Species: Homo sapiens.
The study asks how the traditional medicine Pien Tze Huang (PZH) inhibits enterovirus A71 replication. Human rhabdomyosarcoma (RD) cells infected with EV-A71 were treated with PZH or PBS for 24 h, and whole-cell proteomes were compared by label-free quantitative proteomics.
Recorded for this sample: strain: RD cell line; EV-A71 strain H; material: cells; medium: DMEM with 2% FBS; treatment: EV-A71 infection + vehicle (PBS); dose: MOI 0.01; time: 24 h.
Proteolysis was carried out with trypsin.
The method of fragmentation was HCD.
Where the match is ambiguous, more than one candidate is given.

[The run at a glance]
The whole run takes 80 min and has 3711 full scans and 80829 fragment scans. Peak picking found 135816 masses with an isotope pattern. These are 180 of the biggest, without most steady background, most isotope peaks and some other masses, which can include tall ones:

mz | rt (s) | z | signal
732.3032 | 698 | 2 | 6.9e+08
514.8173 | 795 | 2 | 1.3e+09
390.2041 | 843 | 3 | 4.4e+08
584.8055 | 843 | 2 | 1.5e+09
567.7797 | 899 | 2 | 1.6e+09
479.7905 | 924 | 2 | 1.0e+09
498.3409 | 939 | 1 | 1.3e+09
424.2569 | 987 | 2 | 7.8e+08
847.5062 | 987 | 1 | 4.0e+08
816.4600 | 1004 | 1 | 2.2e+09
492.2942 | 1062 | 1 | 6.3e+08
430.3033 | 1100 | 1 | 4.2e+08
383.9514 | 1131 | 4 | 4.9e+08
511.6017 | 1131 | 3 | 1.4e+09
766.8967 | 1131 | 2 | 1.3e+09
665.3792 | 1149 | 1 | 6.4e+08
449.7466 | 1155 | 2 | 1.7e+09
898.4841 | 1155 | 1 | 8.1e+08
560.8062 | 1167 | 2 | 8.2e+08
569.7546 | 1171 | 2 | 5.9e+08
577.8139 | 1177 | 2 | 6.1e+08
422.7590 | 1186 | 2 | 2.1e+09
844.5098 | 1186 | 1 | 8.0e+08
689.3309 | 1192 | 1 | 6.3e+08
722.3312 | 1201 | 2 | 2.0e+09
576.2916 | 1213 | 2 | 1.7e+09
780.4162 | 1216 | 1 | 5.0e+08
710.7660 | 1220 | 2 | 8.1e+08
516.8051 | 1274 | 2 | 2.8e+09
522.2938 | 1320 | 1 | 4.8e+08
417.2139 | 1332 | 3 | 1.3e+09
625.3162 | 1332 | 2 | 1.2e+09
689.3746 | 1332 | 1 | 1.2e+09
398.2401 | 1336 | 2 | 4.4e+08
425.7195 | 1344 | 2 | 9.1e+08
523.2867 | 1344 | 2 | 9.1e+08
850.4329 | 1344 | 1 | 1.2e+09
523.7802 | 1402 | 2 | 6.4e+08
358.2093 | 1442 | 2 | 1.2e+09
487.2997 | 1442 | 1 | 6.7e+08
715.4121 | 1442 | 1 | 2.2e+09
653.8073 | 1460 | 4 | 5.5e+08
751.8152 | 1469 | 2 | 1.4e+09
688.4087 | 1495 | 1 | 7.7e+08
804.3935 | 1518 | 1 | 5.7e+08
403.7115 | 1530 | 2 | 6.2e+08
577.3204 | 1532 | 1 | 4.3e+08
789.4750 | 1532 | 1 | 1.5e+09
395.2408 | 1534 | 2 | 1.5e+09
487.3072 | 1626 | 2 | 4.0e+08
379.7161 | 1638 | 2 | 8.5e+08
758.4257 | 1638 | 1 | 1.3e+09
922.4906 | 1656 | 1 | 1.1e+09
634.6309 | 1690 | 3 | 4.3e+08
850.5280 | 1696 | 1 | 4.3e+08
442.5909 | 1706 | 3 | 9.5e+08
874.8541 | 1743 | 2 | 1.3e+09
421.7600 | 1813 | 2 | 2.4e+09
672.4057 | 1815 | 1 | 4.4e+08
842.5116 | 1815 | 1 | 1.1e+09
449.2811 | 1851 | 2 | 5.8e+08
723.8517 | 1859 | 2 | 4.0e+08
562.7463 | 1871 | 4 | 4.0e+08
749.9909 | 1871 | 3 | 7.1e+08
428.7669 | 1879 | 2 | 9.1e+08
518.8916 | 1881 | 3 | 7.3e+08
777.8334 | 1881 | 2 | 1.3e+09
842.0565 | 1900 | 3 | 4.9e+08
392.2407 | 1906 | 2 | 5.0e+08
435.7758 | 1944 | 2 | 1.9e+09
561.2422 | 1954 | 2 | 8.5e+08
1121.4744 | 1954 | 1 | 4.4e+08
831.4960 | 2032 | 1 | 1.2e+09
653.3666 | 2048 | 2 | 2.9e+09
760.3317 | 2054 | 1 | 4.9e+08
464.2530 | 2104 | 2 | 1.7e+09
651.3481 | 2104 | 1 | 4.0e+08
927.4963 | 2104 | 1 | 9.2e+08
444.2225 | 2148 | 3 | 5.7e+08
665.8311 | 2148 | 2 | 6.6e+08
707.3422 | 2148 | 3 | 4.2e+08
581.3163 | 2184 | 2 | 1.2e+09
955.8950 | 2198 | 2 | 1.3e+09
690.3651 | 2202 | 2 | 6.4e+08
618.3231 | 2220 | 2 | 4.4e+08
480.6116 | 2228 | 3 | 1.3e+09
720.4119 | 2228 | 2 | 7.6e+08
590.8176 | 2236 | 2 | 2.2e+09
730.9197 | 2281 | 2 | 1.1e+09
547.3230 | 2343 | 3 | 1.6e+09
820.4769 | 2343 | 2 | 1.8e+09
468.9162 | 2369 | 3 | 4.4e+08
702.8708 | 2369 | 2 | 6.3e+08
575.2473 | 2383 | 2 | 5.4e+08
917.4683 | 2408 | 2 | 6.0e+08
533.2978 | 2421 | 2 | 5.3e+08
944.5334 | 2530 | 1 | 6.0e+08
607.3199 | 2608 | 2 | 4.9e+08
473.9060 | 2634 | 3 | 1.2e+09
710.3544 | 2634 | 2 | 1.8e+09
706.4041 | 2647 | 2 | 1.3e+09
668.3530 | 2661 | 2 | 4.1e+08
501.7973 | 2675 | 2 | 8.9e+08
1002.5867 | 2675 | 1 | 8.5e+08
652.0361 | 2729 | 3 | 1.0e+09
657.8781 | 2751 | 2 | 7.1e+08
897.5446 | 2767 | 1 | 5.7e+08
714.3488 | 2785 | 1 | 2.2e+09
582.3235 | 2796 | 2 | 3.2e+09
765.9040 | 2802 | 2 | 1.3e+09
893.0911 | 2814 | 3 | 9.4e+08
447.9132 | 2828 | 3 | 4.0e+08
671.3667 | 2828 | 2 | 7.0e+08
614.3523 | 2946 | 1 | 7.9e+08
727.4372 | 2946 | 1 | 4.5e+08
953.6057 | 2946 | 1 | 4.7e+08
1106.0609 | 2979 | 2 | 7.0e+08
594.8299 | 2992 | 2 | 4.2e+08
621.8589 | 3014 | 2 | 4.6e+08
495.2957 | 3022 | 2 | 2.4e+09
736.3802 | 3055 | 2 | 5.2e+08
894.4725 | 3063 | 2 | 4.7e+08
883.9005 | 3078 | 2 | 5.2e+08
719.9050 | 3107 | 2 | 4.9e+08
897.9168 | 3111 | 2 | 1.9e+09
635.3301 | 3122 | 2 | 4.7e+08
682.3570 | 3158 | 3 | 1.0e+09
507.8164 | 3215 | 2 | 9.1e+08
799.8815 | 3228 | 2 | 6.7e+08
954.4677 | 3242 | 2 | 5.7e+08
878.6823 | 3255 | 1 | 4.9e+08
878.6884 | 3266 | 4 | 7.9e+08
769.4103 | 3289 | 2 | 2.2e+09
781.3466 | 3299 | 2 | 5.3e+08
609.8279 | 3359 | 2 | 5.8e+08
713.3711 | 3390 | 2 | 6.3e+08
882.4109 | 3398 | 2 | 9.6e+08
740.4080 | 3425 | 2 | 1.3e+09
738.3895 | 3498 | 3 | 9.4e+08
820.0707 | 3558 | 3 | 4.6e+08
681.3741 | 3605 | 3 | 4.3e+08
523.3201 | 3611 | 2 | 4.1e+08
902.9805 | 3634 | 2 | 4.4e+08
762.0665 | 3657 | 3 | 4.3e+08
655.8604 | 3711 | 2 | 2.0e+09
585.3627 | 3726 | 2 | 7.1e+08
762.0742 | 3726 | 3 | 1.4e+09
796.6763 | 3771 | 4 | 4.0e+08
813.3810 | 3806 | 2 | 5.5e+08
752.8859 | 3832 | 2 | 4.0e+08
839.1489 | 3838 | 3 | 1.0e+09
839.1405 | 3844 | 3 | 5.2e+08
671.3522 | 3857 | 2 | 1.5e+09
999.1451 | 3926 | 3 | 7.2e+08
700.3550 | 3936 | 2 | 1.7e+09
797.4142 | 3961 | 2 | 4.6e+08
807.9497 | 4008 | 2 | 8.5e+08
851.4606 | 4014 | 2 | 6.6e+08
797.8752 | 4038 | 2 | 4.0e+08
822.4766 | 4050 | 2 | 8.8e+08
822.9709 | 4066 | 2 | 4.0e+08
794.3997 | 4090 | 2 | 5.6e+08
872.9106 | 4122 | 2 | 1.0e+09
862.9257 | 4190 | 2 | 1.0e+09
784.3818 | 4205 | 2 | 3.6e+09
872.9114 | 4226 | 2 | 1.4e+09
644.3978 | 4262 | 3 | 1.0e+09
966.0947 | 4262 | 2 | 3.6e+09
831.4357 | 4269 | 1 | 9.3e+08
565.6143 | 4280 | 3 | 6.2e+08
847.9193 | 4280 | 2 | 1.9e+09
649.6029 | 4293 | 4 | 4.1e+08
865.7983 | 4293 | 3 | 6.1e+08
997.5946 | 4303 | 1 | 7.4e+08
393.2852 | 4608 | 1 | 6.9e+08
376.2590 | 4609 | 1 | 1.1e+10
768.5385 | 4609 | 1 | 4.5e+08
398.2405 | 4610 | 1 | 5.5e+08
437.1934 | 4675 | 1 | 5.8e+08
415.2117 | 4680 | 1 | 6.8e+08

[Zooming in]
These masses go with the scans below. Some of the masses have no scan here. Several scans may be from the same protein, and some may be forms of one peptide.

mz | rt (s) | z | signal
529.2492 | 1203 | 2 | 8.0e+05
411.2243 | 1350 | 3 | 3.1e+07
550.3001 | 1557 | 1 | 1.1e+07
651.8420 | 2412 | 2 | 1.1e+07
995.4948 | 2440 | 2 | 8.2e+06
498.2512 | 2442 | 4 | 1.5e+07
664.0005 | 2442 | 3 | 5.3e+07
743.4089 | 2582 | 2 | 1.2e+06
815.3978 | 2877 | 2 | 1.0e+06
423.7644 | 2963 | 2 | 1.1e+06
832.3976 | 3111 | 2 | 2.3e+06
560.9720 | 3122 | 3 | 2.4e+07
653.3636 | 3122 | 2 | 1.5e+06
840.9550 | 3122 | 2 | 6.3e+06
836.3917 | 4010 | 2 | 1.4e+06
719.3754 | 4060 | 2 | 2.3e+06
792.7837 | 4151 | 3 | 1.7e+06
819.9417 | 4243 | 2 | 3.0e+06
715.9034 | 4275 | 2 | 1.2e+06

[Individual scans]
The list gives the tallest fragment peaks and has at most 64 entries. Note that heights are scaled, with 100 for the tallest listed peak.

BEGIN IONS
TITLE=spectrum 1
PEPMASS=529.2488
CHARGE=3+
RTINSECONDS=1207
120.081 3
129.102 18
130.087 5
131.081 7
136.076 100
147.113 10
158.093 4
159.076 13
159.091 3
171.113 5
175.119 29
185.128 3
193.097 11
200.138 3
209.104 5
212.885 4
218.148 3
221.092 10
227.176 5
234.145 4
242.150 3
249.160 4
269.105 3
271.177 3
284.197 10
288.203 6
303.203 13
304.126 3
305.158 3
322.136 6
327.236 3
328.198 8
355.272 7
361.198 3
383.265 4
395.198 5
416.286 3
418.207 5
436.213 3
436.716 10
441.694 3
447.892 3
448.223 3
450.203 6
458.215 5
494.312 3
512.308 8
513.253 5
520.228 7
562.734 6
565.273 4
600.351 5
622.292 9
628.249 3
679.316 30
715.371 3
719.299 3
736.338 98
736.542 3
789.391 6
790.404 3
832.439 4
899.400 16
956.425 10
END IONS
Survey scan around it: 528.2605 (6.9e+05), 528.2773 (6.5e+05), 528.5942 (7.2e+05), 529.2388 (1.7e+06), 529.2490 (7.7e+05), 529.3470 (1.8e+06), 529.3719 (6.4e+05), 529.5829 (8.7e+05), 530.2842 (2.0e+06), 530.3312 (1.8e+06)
Possible sequences:
1. LEERTGYGGGFNER with an M+1 precursor, 90%
From: Zinc finger Ran-binding domain-containing protein 2 (ZRANB2, O95218)
Fragment ions:
175.119	y1
418.207	y3
565.273	y4
622.292	y5
679.316	y6
736.338	y7
899.400	y8
450.203	y8++
956.425	y9
158.093	y1-NH3
441.694	y8-NH3++
520.228	y10-H2O++
131.081	TG-CO internal
159.076	TG internal
193.097	GY-CO internal
221.092	GY internal
120.081	imm(F)
136.076	imm(Y)

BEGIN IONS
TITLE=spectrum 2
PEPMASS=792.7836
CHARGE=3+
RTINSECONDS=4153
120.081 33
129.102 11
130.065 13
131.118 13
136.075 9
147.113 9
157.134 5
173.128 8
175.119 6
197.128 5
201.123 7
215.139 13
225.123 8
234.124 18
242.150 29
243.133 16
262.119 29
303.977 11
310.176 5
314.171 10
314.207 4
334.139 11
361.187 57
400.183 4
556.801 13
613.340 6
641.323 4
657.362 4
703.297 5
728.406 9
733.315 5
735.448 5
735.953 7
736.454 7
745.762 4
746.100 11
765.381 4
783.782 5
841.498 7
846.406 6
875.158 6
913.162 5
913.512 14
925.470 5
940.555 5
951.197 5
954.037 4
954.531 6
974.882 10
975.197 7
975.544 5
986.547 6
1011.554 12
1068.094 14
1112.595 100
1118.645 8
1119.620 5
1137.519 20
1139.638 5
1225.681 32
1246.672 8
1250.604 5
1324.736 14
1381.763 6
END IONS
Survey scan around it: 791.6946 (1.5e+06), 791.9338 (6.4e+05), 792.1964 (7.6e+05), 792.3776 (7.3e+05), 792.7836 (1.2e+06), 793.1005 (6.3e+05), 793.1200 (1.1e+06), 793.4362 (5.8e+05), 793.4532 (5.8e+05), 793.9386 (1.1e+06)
Possible sequences:
1. LQLN(+0.98)GNLQLELAQVLAQERPK, 80%
2. LQLNGN(+0.98)LQLELAQVLAQERPK, 20%
From: Fatty acid synthase (FASN, P49327)
Fragment ions for the leading candidate:
147.113	y1
657.362	y5
728.406	y6
841.498	y7
940.555	y8
1139.638	y10
1381.763	y12
954.037	y17++
1011.554	y18++
1068.094	y19++
242.150	b2
641.323	b6
129.102	y1-H2O
225.123	b2-NH3
954.531	y17++ isotope

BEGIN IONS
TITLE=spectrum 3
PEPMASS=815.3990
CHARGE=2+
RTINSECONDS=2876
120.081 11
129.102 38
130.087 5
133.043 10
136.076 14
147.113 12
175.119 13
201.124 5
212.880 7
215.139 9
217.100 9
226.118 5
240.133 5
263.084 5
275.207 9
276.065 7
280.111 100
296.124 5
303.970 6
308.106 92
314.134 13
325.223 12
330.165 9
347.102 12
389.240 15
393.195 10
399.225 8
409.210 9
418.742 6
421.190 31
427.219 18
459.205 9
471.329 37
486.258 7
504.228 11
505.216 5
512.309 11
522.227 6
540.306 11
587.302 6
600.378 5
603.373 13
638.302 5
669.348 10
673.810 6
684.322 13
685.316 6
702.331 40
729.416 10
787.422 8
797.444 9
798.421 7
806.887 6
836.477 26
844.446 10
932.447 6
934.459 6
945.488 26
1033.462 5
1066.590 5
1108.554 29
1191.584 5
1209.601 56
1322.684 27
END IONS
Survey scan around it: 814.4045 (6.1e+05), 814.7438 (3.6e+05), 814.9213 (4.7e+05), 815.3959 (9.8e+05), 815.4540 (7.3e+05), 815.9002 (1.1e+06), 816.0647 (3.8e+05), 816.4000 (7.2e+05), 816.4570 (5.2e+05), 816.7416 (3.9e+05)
Possible sequences:
1. C(+57.02)FITYTDEEPVKK, 99%
From: Heterogeneous nuclear ribonucleoprotein D-like (HNRNPDL, O14979)
Fragment ions:
147.113	y1
275.207	y2
471.329	y4
729.416	y6
844.446	y7
945.488	y8
1108.554	y9
1209.601	y10
1322.684	y11
308.106	b2
421.190	b3
129.102	y1-H2O
130.087	y1-NH3
1191.584	y10-H2O
504.228	b4-H2O
133.043	a1
280.111	a2
393.195	a3
806.887	p-NH3++
215.139	IT internal
325.223	PVK internal
120.081	imm(F)
136.076	imm(Y)

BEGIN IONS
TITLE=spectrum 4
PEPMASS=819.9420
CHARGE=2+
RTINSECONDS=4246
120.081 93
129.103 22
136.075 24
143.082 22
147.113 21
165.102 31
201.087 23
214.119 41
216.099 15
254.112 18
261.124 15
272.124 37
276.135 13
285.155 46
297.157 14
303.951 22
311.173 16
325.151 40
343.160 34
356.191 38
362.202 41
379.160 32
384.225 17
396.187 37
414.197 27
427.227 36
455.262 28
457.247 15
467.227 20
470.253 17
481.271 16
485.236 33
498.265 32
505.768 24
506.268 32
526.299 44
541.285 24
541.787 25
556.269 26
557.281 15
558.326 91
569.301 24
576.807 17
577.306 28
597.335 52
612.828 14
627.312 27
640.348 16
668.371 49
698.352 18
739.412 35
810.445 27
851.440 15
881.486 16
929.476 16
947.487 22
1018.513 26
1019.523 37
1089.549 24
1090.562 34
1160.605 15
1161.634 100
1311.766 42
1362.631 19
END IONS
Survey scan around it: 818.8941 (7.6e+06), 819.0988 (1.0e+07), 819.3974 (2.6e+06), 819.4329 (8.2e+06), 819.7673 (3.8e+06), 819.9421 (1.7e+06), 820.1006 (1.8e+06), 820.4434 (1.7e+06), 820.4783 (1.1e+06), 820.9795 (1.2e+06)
Possible sequences:
1. PLPAEEPERAKSGTR with an M+1 precursor, 25%
Fragment ions:
1019.523	b9
1090.562	b10
557.281	y10-NH3++
810.445	p-H2O++

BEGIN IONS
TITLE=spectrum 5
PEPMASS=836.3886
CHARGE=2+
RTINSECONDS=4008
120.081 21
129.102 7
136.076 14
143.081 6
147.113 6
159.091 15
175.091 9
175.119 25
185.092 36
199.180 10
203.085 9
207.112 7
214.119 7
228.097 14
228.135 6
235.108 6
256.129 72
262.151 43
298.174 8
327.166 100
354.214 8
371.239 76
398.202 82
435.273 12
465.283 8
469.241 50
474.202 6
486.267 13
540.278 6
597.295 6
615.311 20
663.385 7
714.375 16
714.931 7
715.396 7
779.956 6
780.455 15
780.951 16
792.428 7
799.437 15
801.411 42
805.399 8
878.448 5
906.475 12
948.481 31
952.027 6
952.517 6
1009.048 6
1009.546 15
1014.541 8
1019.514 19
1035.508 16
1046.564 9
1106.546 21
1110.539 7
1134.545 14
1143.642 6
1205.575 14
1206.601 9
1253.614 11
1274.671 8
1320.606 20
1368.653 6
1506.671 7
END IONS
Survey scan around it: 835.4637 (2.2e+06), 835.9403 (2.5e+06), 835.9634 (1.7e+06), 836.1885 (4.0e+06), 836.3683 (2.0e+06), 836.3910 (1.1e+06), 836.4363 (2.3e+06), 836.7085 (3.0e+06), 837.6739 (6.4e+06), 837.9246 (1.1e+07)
Possible sequences:
1. MATDFAENELDLFR, 90%
From: Non-structural maintenance of chromosomes element 1 homolog (NSMCE1, Q8WV22)
Fragment ions:
175.119	y1
435.273	y3
663.385	y5
792.428	y6
906.475	y7
1035.508	y8
1106.546	y9
1253.614	y10
1368.653	y11
203.085	b2
175.091	a2
120.081	imm(F)

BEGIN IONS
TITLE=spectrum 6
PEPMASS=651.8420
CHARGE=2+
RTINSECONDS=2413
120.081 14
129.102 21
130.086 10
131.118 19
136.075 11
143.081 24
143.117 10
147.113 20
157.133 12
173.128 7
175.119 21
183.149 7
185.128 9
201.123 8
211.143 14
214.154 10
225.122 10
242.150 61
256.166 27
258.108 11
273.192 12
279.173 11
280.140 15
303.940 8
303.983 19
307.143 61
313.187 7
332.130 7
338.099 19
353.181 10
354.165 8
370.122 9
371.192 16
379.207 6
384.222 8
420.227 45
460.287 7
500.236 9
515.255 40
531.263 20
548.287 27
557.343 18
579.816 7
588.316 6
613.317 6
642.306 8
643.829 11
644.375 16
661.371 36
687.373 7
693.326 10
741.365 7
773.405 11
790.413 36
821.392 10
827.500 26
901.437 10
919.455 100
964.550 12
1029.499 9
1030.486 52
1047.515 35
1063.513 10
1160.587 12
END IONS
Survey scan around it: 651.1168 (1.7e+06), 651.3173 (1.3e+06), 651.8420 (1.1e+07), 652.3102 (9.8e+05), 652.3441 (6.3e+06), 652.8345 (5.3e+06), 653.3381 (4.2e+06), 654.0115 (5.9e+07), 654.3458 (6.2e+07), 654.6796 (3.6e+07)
Possible sequences:
1. AALQEELQLC(+57.02)K, 99%
From: Fatty acid synthase (FASN, P49327)
Fragment ions:
147.113	y1
307.143	y2
420.227	y3
548.287	y4
661.371	y5
790.413	y6
919.455	y7
1047.515	y8
143.081	b2
256.166	b3
384.222	b4
642.306	b6
129.102	y1-H2O
130.086	y1-NH3
531.263	y4-NH3
901.437	y7-H2O
1029.499	y8-H2O
1030.486	y8-NH3
515.255	y8-H2O++
157.133	AL-CO internal
185.128	AL internal
214.154	LQ-CO internal
242.150	LQ internal
258.108	QE internal
313.187	ALQ internal
353.181	LQE-H2O internal
371.192	LQE internal
500.236	LQEE internal

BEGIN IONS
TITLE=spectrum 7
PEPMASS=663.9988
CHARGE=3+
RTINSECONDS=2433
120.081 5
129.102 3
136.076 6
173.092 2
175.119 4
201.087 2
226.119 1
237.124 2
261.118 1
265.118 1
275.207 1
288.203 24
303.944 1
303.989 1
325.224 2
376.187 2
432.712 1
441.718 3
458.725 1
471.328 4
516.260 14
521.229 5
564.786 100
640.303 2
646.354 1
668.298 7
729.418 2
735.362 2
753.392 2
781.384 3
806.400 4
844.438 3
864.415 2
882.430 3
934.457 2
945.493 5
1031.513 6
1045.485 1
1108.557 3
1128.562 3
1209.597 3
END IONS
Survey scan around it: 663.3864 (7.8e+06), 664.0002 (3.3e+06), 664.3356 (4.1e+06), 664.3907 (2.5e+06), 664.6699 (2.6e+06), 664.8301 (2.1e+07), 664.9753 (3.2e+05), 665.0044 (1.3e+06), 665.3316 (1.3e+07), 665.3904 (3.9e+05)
Relative to scan 3, the neutral mass is about 360.19 Da heavier. Shared peaks include that scan's y2, y4, y6, y7, y8, y9 and y10. Shifted by that mass: scan 3's b2 to 668.298 (b5 here), b3 to 781.384 (b6 here).
Possible sequences:
1. RGFC(+57.02)FITYTDEEPVKK, 99%
From: Heterogeneous nuclear ribonucleoprotein D-like (HNRNPDL, O14979)
Fragment ions:
275.207	y2
471.328	y4
729.418	y6
844.438	y7
945.493	y8
1108.557	y9
1209.597	y10
521.229	b4
261.118	b4++
668.298	b5
781.384	b6
882.430	b7
441.718	b7++
1045.485	b8
129.102	y1-H2O
806.400	y13-H2O++
864.415	b7-H2O
432.712	b7-H2O++
640.303	a5
325.224	PVK internal
120.081	imm(F)
136.076	imm(Y)
Likely interfering peptide: AEPPQAMNALMR (2+), giving y1 175.119, b2 201.087, y6 735.362, y8 934.457, y9 1031.513, y10 1128.562

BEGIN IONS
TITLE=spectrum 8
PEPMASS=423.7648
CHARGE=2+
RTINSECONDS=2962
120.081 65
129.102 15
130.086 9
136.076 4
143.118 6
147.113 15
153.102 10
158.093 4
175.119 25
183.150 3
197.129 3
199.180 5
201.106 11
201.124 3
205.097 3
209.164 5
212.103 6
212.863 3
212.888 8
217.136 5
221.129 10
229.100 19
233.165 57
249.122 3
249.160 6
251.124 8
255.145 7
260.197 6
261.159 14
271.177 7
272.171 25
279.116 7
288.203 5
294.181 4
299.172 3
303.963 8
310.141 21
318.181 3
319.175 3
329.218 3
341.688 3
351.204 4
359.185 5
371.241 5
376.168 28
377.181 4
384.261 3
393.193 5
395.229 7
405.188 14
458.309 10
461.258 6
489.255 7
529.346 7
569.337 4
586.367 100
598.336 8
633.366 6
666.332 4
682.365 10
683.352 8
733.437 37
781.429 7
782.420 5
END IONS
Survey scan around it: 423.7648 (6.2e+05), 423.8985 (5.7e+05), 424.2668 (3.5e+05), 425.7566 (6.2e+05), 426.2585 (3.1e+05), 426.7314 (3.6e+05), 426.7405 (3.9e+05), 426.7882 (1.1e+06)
Possible sequences:
1. LFGQLLR, 98%
From: Transmembrane protein 117 (TMEM117, Q9H0C3)
Fragment ions:
175.119	y1
288.203	y2
529.346	y4
586.367	y5
733.437	y6
261.159	b2
318.181	b3
158.093	y1-NH3
271.177	y2-NH3
384.261	y3-NH3
569.337	y5-NH3
233.165	a2
205.097	FG internal
299.172	GQL internal
120.081	imm(F)

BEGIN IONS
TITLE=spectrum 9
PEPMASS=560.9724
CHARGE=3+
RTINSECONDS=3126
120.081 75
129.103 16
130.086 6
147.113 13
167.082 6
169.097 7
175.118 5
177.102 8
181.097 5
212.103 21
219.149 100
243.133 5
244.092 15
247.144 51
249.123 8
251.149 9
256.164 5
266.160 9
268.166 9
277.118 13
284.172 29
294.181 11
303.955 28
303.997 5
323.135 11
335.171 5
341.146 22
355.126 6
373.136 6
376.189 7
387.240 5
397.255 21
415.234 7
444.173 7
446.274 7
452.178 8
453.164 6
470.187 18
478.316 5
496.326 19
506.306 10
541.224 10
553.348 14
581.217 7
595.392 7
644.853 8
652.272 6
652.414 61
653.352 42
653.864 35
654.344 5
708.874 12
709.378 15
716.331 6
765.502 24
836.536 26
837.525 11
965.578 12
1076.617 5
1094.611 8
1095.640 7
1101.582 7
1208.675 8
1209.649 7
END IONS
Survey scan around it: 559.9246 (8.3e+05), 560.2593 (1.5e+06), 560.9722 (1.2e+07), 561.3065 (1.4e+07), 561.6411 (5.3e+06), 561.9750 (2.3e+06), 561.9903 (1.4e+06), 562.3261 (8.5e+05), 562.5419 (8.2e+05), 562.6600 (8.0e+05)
Possible sequences:
1. VFEPNEEALGVVLHK, 99%
From: Mitochondrial import inner membrane translocase subunit TIM44 (TIMM44, O43615)
Fragment ions:
147.113	y1
284.172	y2
397.255	y3
496.326	y4
595.392	y5
652.414	y6
765.502	y7
836.536	y8
965.578	y9
1094.611	y10
247.144	b2
376.189	b3
716.331	b6
129.103	y1-H2O
130.086	y1-NH3
266.160	y2-H2O
478.316	y4-H2O
1076.617	y10-H2O
644.853	y12-NH3++
708.874	y13-H2O++
219.149	a2
212.103	PN internal
244.092	NE internal
249.123	FE-CO internal
251.149	LH internal
256.164	GVV internal
277.118	FE internal
323.135	EPN-H2O internal
341.146	EPN internal
355.126	NEE-H2O internal
373.136	NEE internal
444.173	NEEA internal
470.187	EPNE internal
541.224	PNEEA internal
120.081	imm(F)
709.378	y13-H2O++ isotope

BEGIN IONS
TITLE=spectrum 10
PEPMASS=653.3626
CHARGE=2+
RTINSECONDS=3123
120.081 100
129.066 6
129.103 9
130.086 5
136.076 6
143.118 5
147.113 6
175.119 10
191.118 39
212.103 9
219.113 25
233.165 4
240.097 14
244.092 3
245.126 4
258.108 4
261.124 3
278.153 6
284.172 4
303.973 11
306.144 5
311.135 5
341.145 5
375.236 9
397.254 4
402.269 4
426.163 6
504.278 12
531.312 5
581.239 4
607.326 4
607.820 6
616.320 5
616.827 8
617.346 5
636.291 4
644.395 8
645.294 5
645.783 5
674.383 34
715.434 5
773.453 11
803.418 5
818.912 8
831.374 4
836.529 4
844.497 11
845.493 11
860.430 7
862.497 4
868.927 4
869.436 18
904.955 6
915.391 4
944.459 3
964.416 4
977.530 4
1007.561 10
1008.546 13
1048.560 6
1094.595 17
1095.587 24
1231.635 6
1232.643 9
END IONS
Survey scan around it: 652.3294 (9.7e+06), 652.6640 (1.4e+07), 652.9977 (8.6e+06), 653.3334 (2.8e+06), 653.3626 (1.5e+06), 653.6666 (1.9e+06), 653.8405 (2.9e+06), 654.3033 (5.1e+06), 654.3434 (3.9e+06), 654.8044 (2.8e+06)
Relative to scan 9, the neutral mass is about 375.18 Da lighter. The two peak together, so the shorter may have broken off the longer in the ion source. Recurring here: that scan's y1, y2, y3 and y8. Moved by the same mass: scan 9's b6 to 341.145 (b3 here).
Possible sequences:
1. PNEEALGVVLHK, 75%
From: Mitochondrial import inner membrane translocase subunit TIM44 (TIMM44, O43615), if the peptide is right
Fragment ions:
147.113	y1
284.172	y2
397.254	y3
836.529	y8
212.103	b2
341.145	b3
129.103	y1-H2O
130.086	y1-NH3
636.291	b6-H2O

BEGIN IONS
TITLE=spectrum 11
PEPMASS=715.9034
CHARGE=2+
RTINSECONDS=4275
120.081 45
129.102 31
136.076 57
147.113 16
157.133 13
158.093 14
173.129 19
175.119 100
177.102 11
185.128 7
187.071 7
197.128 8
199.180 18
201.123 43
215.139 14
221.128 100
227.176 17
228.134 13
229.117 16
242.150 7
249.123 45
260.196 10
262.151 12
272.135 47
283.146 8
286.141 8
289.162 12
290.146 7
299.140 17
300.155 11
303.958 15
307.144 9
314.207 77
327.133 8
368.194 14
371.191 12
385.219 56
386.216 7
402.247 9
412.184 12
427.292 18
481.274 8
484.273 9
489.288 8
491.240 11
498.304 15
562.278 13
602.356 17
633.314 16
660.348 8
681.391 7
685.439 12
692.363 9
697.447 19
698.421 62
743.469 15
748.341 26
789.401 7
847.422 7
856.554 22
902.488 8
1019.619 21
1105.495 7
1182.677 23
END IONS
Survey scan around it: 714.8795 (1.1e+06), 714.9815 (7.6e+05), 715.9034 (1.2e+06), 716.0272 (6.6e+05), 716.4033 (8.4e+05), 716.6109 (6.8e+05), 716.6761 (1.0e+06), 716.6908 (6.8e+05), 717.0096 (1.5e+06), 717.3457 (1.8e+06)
Possible sequences:
1. TFYYLEQLILK, 99%
From: 60S ribosomal export protein NMD3 (NMD3, Q96D46)
Fragment ions:
147.113	y1
260.196	y2
743.469	y6
856.554	y7
1019.619	y8
1182.677	y9
249.123	b2
412.184	b3
129.102	y1-H2O
221.128	a2
371.191	LEQ internal
484.273	LEQL internal
120.081	imm(F)
136.076	imm(Y)

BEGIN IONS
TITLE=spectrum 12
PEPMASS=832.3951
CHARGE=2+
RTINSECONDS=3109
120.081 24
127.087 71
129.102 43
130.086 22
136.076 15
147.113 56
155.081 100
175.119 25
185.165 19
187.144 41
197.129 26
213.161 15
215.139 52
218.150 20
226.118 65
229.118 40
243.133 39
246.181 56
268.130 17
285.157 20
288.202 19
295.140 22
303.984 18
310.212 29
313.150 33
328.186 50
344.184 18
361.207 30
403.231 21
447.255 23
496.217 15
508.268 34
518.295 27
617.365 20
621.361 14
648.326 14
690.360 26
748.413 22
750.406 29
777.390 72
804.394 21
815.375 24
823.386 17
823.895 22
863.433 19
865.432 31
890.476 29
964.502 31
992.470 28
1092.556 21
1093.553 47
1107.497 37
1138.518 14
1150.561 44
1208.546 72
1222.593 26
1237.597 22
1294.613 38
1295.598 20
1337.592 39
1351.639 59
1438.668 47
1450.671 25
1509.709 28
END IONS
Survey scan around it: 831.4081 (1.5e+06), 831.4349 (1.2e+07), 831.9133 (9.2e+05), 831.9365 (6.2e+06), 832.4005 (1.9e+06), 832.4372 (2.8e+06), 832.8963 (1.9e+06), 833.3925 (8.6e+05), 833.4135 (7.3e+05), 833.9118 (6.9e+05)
Possible sequences:
1. GPASGGSGEVDELFDVK, 99%
From: Coatomer subunit epsilon (COPE, O14579)
Fragment ions:
147.113	y1
246.181	y2
361.207	y3
621.361	y5
750.406	y6
865.432	y7
964.502	y8
1093.553	y9
1150.561	y10
1237.597	y11
1294.613	y12
1351.639	y13
1438.668	y14
1509.709	y15
155.081	b2
226.118	b3
313.150	b4
129.102	y1-H2O
130.086	y1-NH3
344.184	y3-NH3
295.140	b4-H2O
496.217	b7-H2O
127.087	a2
285.157	a4
823.386	p-H2O++
215.139	EL-CO internal
229.118	EV internal
243.133	EL internal
120.081	imm(F)
823.895	p-H2O++ isotope

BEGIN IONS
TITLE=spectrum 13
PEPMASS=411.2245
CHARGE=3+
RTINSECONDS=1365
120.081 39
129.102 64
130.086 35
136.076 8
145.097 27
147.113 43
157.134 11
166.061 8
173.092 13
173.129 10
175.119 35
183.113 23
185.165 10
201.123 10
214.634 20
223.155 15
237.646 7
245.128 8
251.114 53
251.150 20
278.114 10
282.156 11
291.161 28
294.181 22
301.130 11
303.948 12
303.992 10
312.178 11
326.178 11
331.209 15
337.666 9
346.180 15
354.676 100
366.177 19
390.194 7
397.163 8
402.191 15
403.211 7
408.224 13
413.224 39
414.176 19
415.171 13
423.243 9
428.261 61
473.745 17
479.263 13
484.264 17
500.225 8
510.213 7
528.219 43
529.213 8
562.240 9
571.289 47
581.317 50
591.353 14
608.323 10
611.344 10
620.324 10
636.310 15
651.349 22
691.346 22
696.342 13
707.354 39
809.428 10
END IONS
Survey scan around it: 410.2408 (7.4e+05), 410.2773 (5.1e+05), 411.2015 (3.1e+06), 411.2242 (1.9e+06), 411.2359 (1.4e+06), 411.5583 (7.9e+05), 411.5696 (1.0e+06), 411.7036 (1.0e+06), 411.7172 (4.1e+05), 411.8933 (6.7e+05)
Possible sequences:
1. TAIHIDPATHR, 99%
From: Fatty acid synthase (FASN, P49327)
Fragment ions:
175.119	y1
312.178	y2
413.224	y3
484.264	y4
581.317	y5
291.161	y5++
696.342	y6
809.428	y7
473.745	y8++
173.092	b2
423.243	b4
651.349	b6
326.178	b6++
282.156	y5-H2O++
145.097	a2
366.177	HID internal
479.263	IHID internal

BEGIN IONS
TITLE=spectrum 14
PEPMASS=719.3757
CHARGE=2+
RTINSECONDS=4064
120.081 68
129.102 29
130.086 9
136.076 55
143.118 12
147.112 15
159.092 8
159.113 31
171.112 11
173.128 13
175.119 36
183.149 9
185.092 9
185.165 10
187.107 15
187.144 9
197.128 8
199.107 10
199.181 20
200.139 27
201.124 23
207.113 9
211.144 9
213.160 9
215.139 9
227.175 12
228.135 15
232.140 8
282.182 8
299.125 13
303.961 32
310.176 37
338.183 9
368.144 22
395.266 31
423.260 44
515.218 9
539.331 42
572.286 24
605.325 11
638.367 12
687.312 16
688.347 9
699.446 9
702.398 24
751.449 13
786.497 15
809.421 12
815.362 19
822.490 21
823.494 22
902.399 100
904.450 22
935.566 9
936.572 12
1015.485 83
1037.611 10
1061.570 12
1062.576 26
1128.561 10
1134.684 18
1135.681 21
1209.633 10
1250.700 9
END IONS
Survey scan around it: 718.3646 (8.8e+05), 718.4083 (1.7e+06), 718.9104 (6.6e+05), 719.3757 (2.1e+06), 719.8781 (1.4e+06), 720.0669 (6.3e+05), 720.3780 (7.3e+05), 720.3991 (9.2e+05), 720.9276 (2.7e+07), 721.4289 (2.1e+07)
Possible sequences:
1. (-17.03)-QVVILSQDSFYR, 99%
From: Uridine-cytidine kinase 2 (UCK2, Q9BZX2)
Fragment ions:
175.119	y1
338.183	y2
572.286	y4
687.312	y5
815.362	y6
902.399	y7
1015.485	y8
1128.561	y9
310.176	b3
423.260	b4
1209.633	y10-H2O
605.325	y10-H2O++
282.182	a3
395.266	a4
173.128	LS-CO internal
185.165	VI-CO internal
199.181	IL-CO internal
201.124	LS internal
213.160	VI internal
227.175	IL internal
120.081	imm(F)
136.076	imm(Y)

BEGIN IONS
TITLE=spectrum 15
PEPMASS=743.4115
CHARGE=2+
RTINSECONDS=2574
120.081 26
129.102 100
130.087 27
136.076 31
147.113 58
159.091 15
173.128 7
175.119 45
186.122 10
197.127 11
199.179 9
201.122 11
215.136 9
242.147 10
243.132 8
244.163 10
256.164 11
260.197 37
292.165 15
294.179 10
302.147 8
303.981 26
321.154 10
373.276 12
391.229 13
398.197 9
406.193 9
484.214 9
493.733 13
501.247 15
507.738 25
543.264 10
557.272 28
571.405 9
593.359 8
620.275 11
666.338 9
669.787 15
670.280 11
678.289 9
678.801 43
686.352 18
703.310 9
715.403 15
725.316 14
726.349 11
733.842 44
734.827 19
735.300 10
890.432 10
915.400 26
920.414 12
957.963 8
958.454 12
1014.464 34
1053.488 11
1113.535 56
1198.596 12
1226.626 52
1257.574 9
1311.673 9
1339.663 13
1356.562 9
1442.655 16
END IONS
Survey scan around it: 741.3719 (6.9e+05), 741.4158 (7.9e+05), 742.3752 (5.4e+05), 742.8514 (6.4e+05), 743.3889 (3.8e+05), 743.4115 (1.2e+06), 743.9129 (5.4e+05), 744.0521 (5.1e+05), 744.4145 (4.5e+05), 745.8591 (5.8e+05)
Possible sequences:
1. MNSDRVPDVVLIK, 99%
From: 60S ribosomal export protein NMD3 (NMD3, Q96D46)
Fragment ions:
147.113	y1
260.197	y2
915.400	b8
1014.464	b9
507.738	b9++
1113.535	b10
557.272	b10++
1226.626	b11
129.102	y1-H2O
130.087	y1-NH3

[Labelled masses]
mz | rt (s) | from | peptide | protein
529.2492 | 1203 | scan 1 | LEERTGYGGGFNER with an M+1 precursor | ZRANB2
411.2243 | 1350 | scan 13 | TAIHIDPATHR | FASN
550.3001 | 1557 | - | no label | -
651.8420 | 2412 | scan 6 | AALQEELQLC(+57.02)K | FASN
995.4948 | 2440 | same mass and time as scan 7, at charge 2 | RGFC(+57.02)FITYTDEEPVKK | HNRNPDL
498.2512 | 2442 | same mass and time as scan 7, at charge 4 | RGFC(+57.02)FITYTDEEPVKK | HNRNPDL
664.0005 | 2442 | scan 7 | RGFC(+57.02)FITYTDEEPVKK | HNRNPDL
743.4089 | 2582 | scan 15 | MNSDRVPDVVLIK | NMD3
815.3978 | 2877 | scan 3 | C(+57.02)FITYTDEEPVKK | HNRNPDL
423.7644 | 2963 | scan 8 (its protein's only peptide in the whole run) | LFGQLLR | TMEM117 (rests on one peptide)
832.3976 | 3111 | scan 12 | GPASGGSGEVDELFDVK | COPE
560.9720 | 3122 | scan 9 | VFEPNEEALGVVLHK | TIMM44
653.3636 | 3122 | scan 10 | PNEEALGVVLHK (uncertain) | TIMM44, if the peptide is right
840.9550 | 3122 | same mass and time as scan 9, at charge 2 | VFEPNEEALGVVLHK | TIMM44
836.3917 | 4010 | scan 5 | MATDFAENELDLFR | NSMCE1
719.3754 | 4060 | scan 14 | (-17.03)-QVVILSQDSFYR | UCK2
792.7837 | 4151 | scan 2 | LQLN(+0.98)GNLQLELAQVLAQERPK (site uncertain) | FASN
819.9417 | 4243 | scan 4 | PLPAEEPERAKSGTR with an M+1 precursor (only a guess) | -
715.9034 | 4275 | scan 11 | TFYYLEQLILK | NMD3

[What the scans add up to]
- Scans 2, 6 and 13: 3 peptides of Fatty acid synthase (FASN, P49327). These scans cover residues 1053-1063, 1132-1142 and 1188-1208 of its 2511 residues.
- Scans 3 and 7: 2 peptides of Heterogeneous nuclear ribonucleoprotein D-like (HNRNPDL, O14979). These scans cover residues 274-289 of its 420 residues.
- Scans 11 and 15: 2 peptides of 60S ribosomal export protein NMD3 (NMD3, Q96D46). These scans cover residues 168-178 and 393-405 of its 503 residues.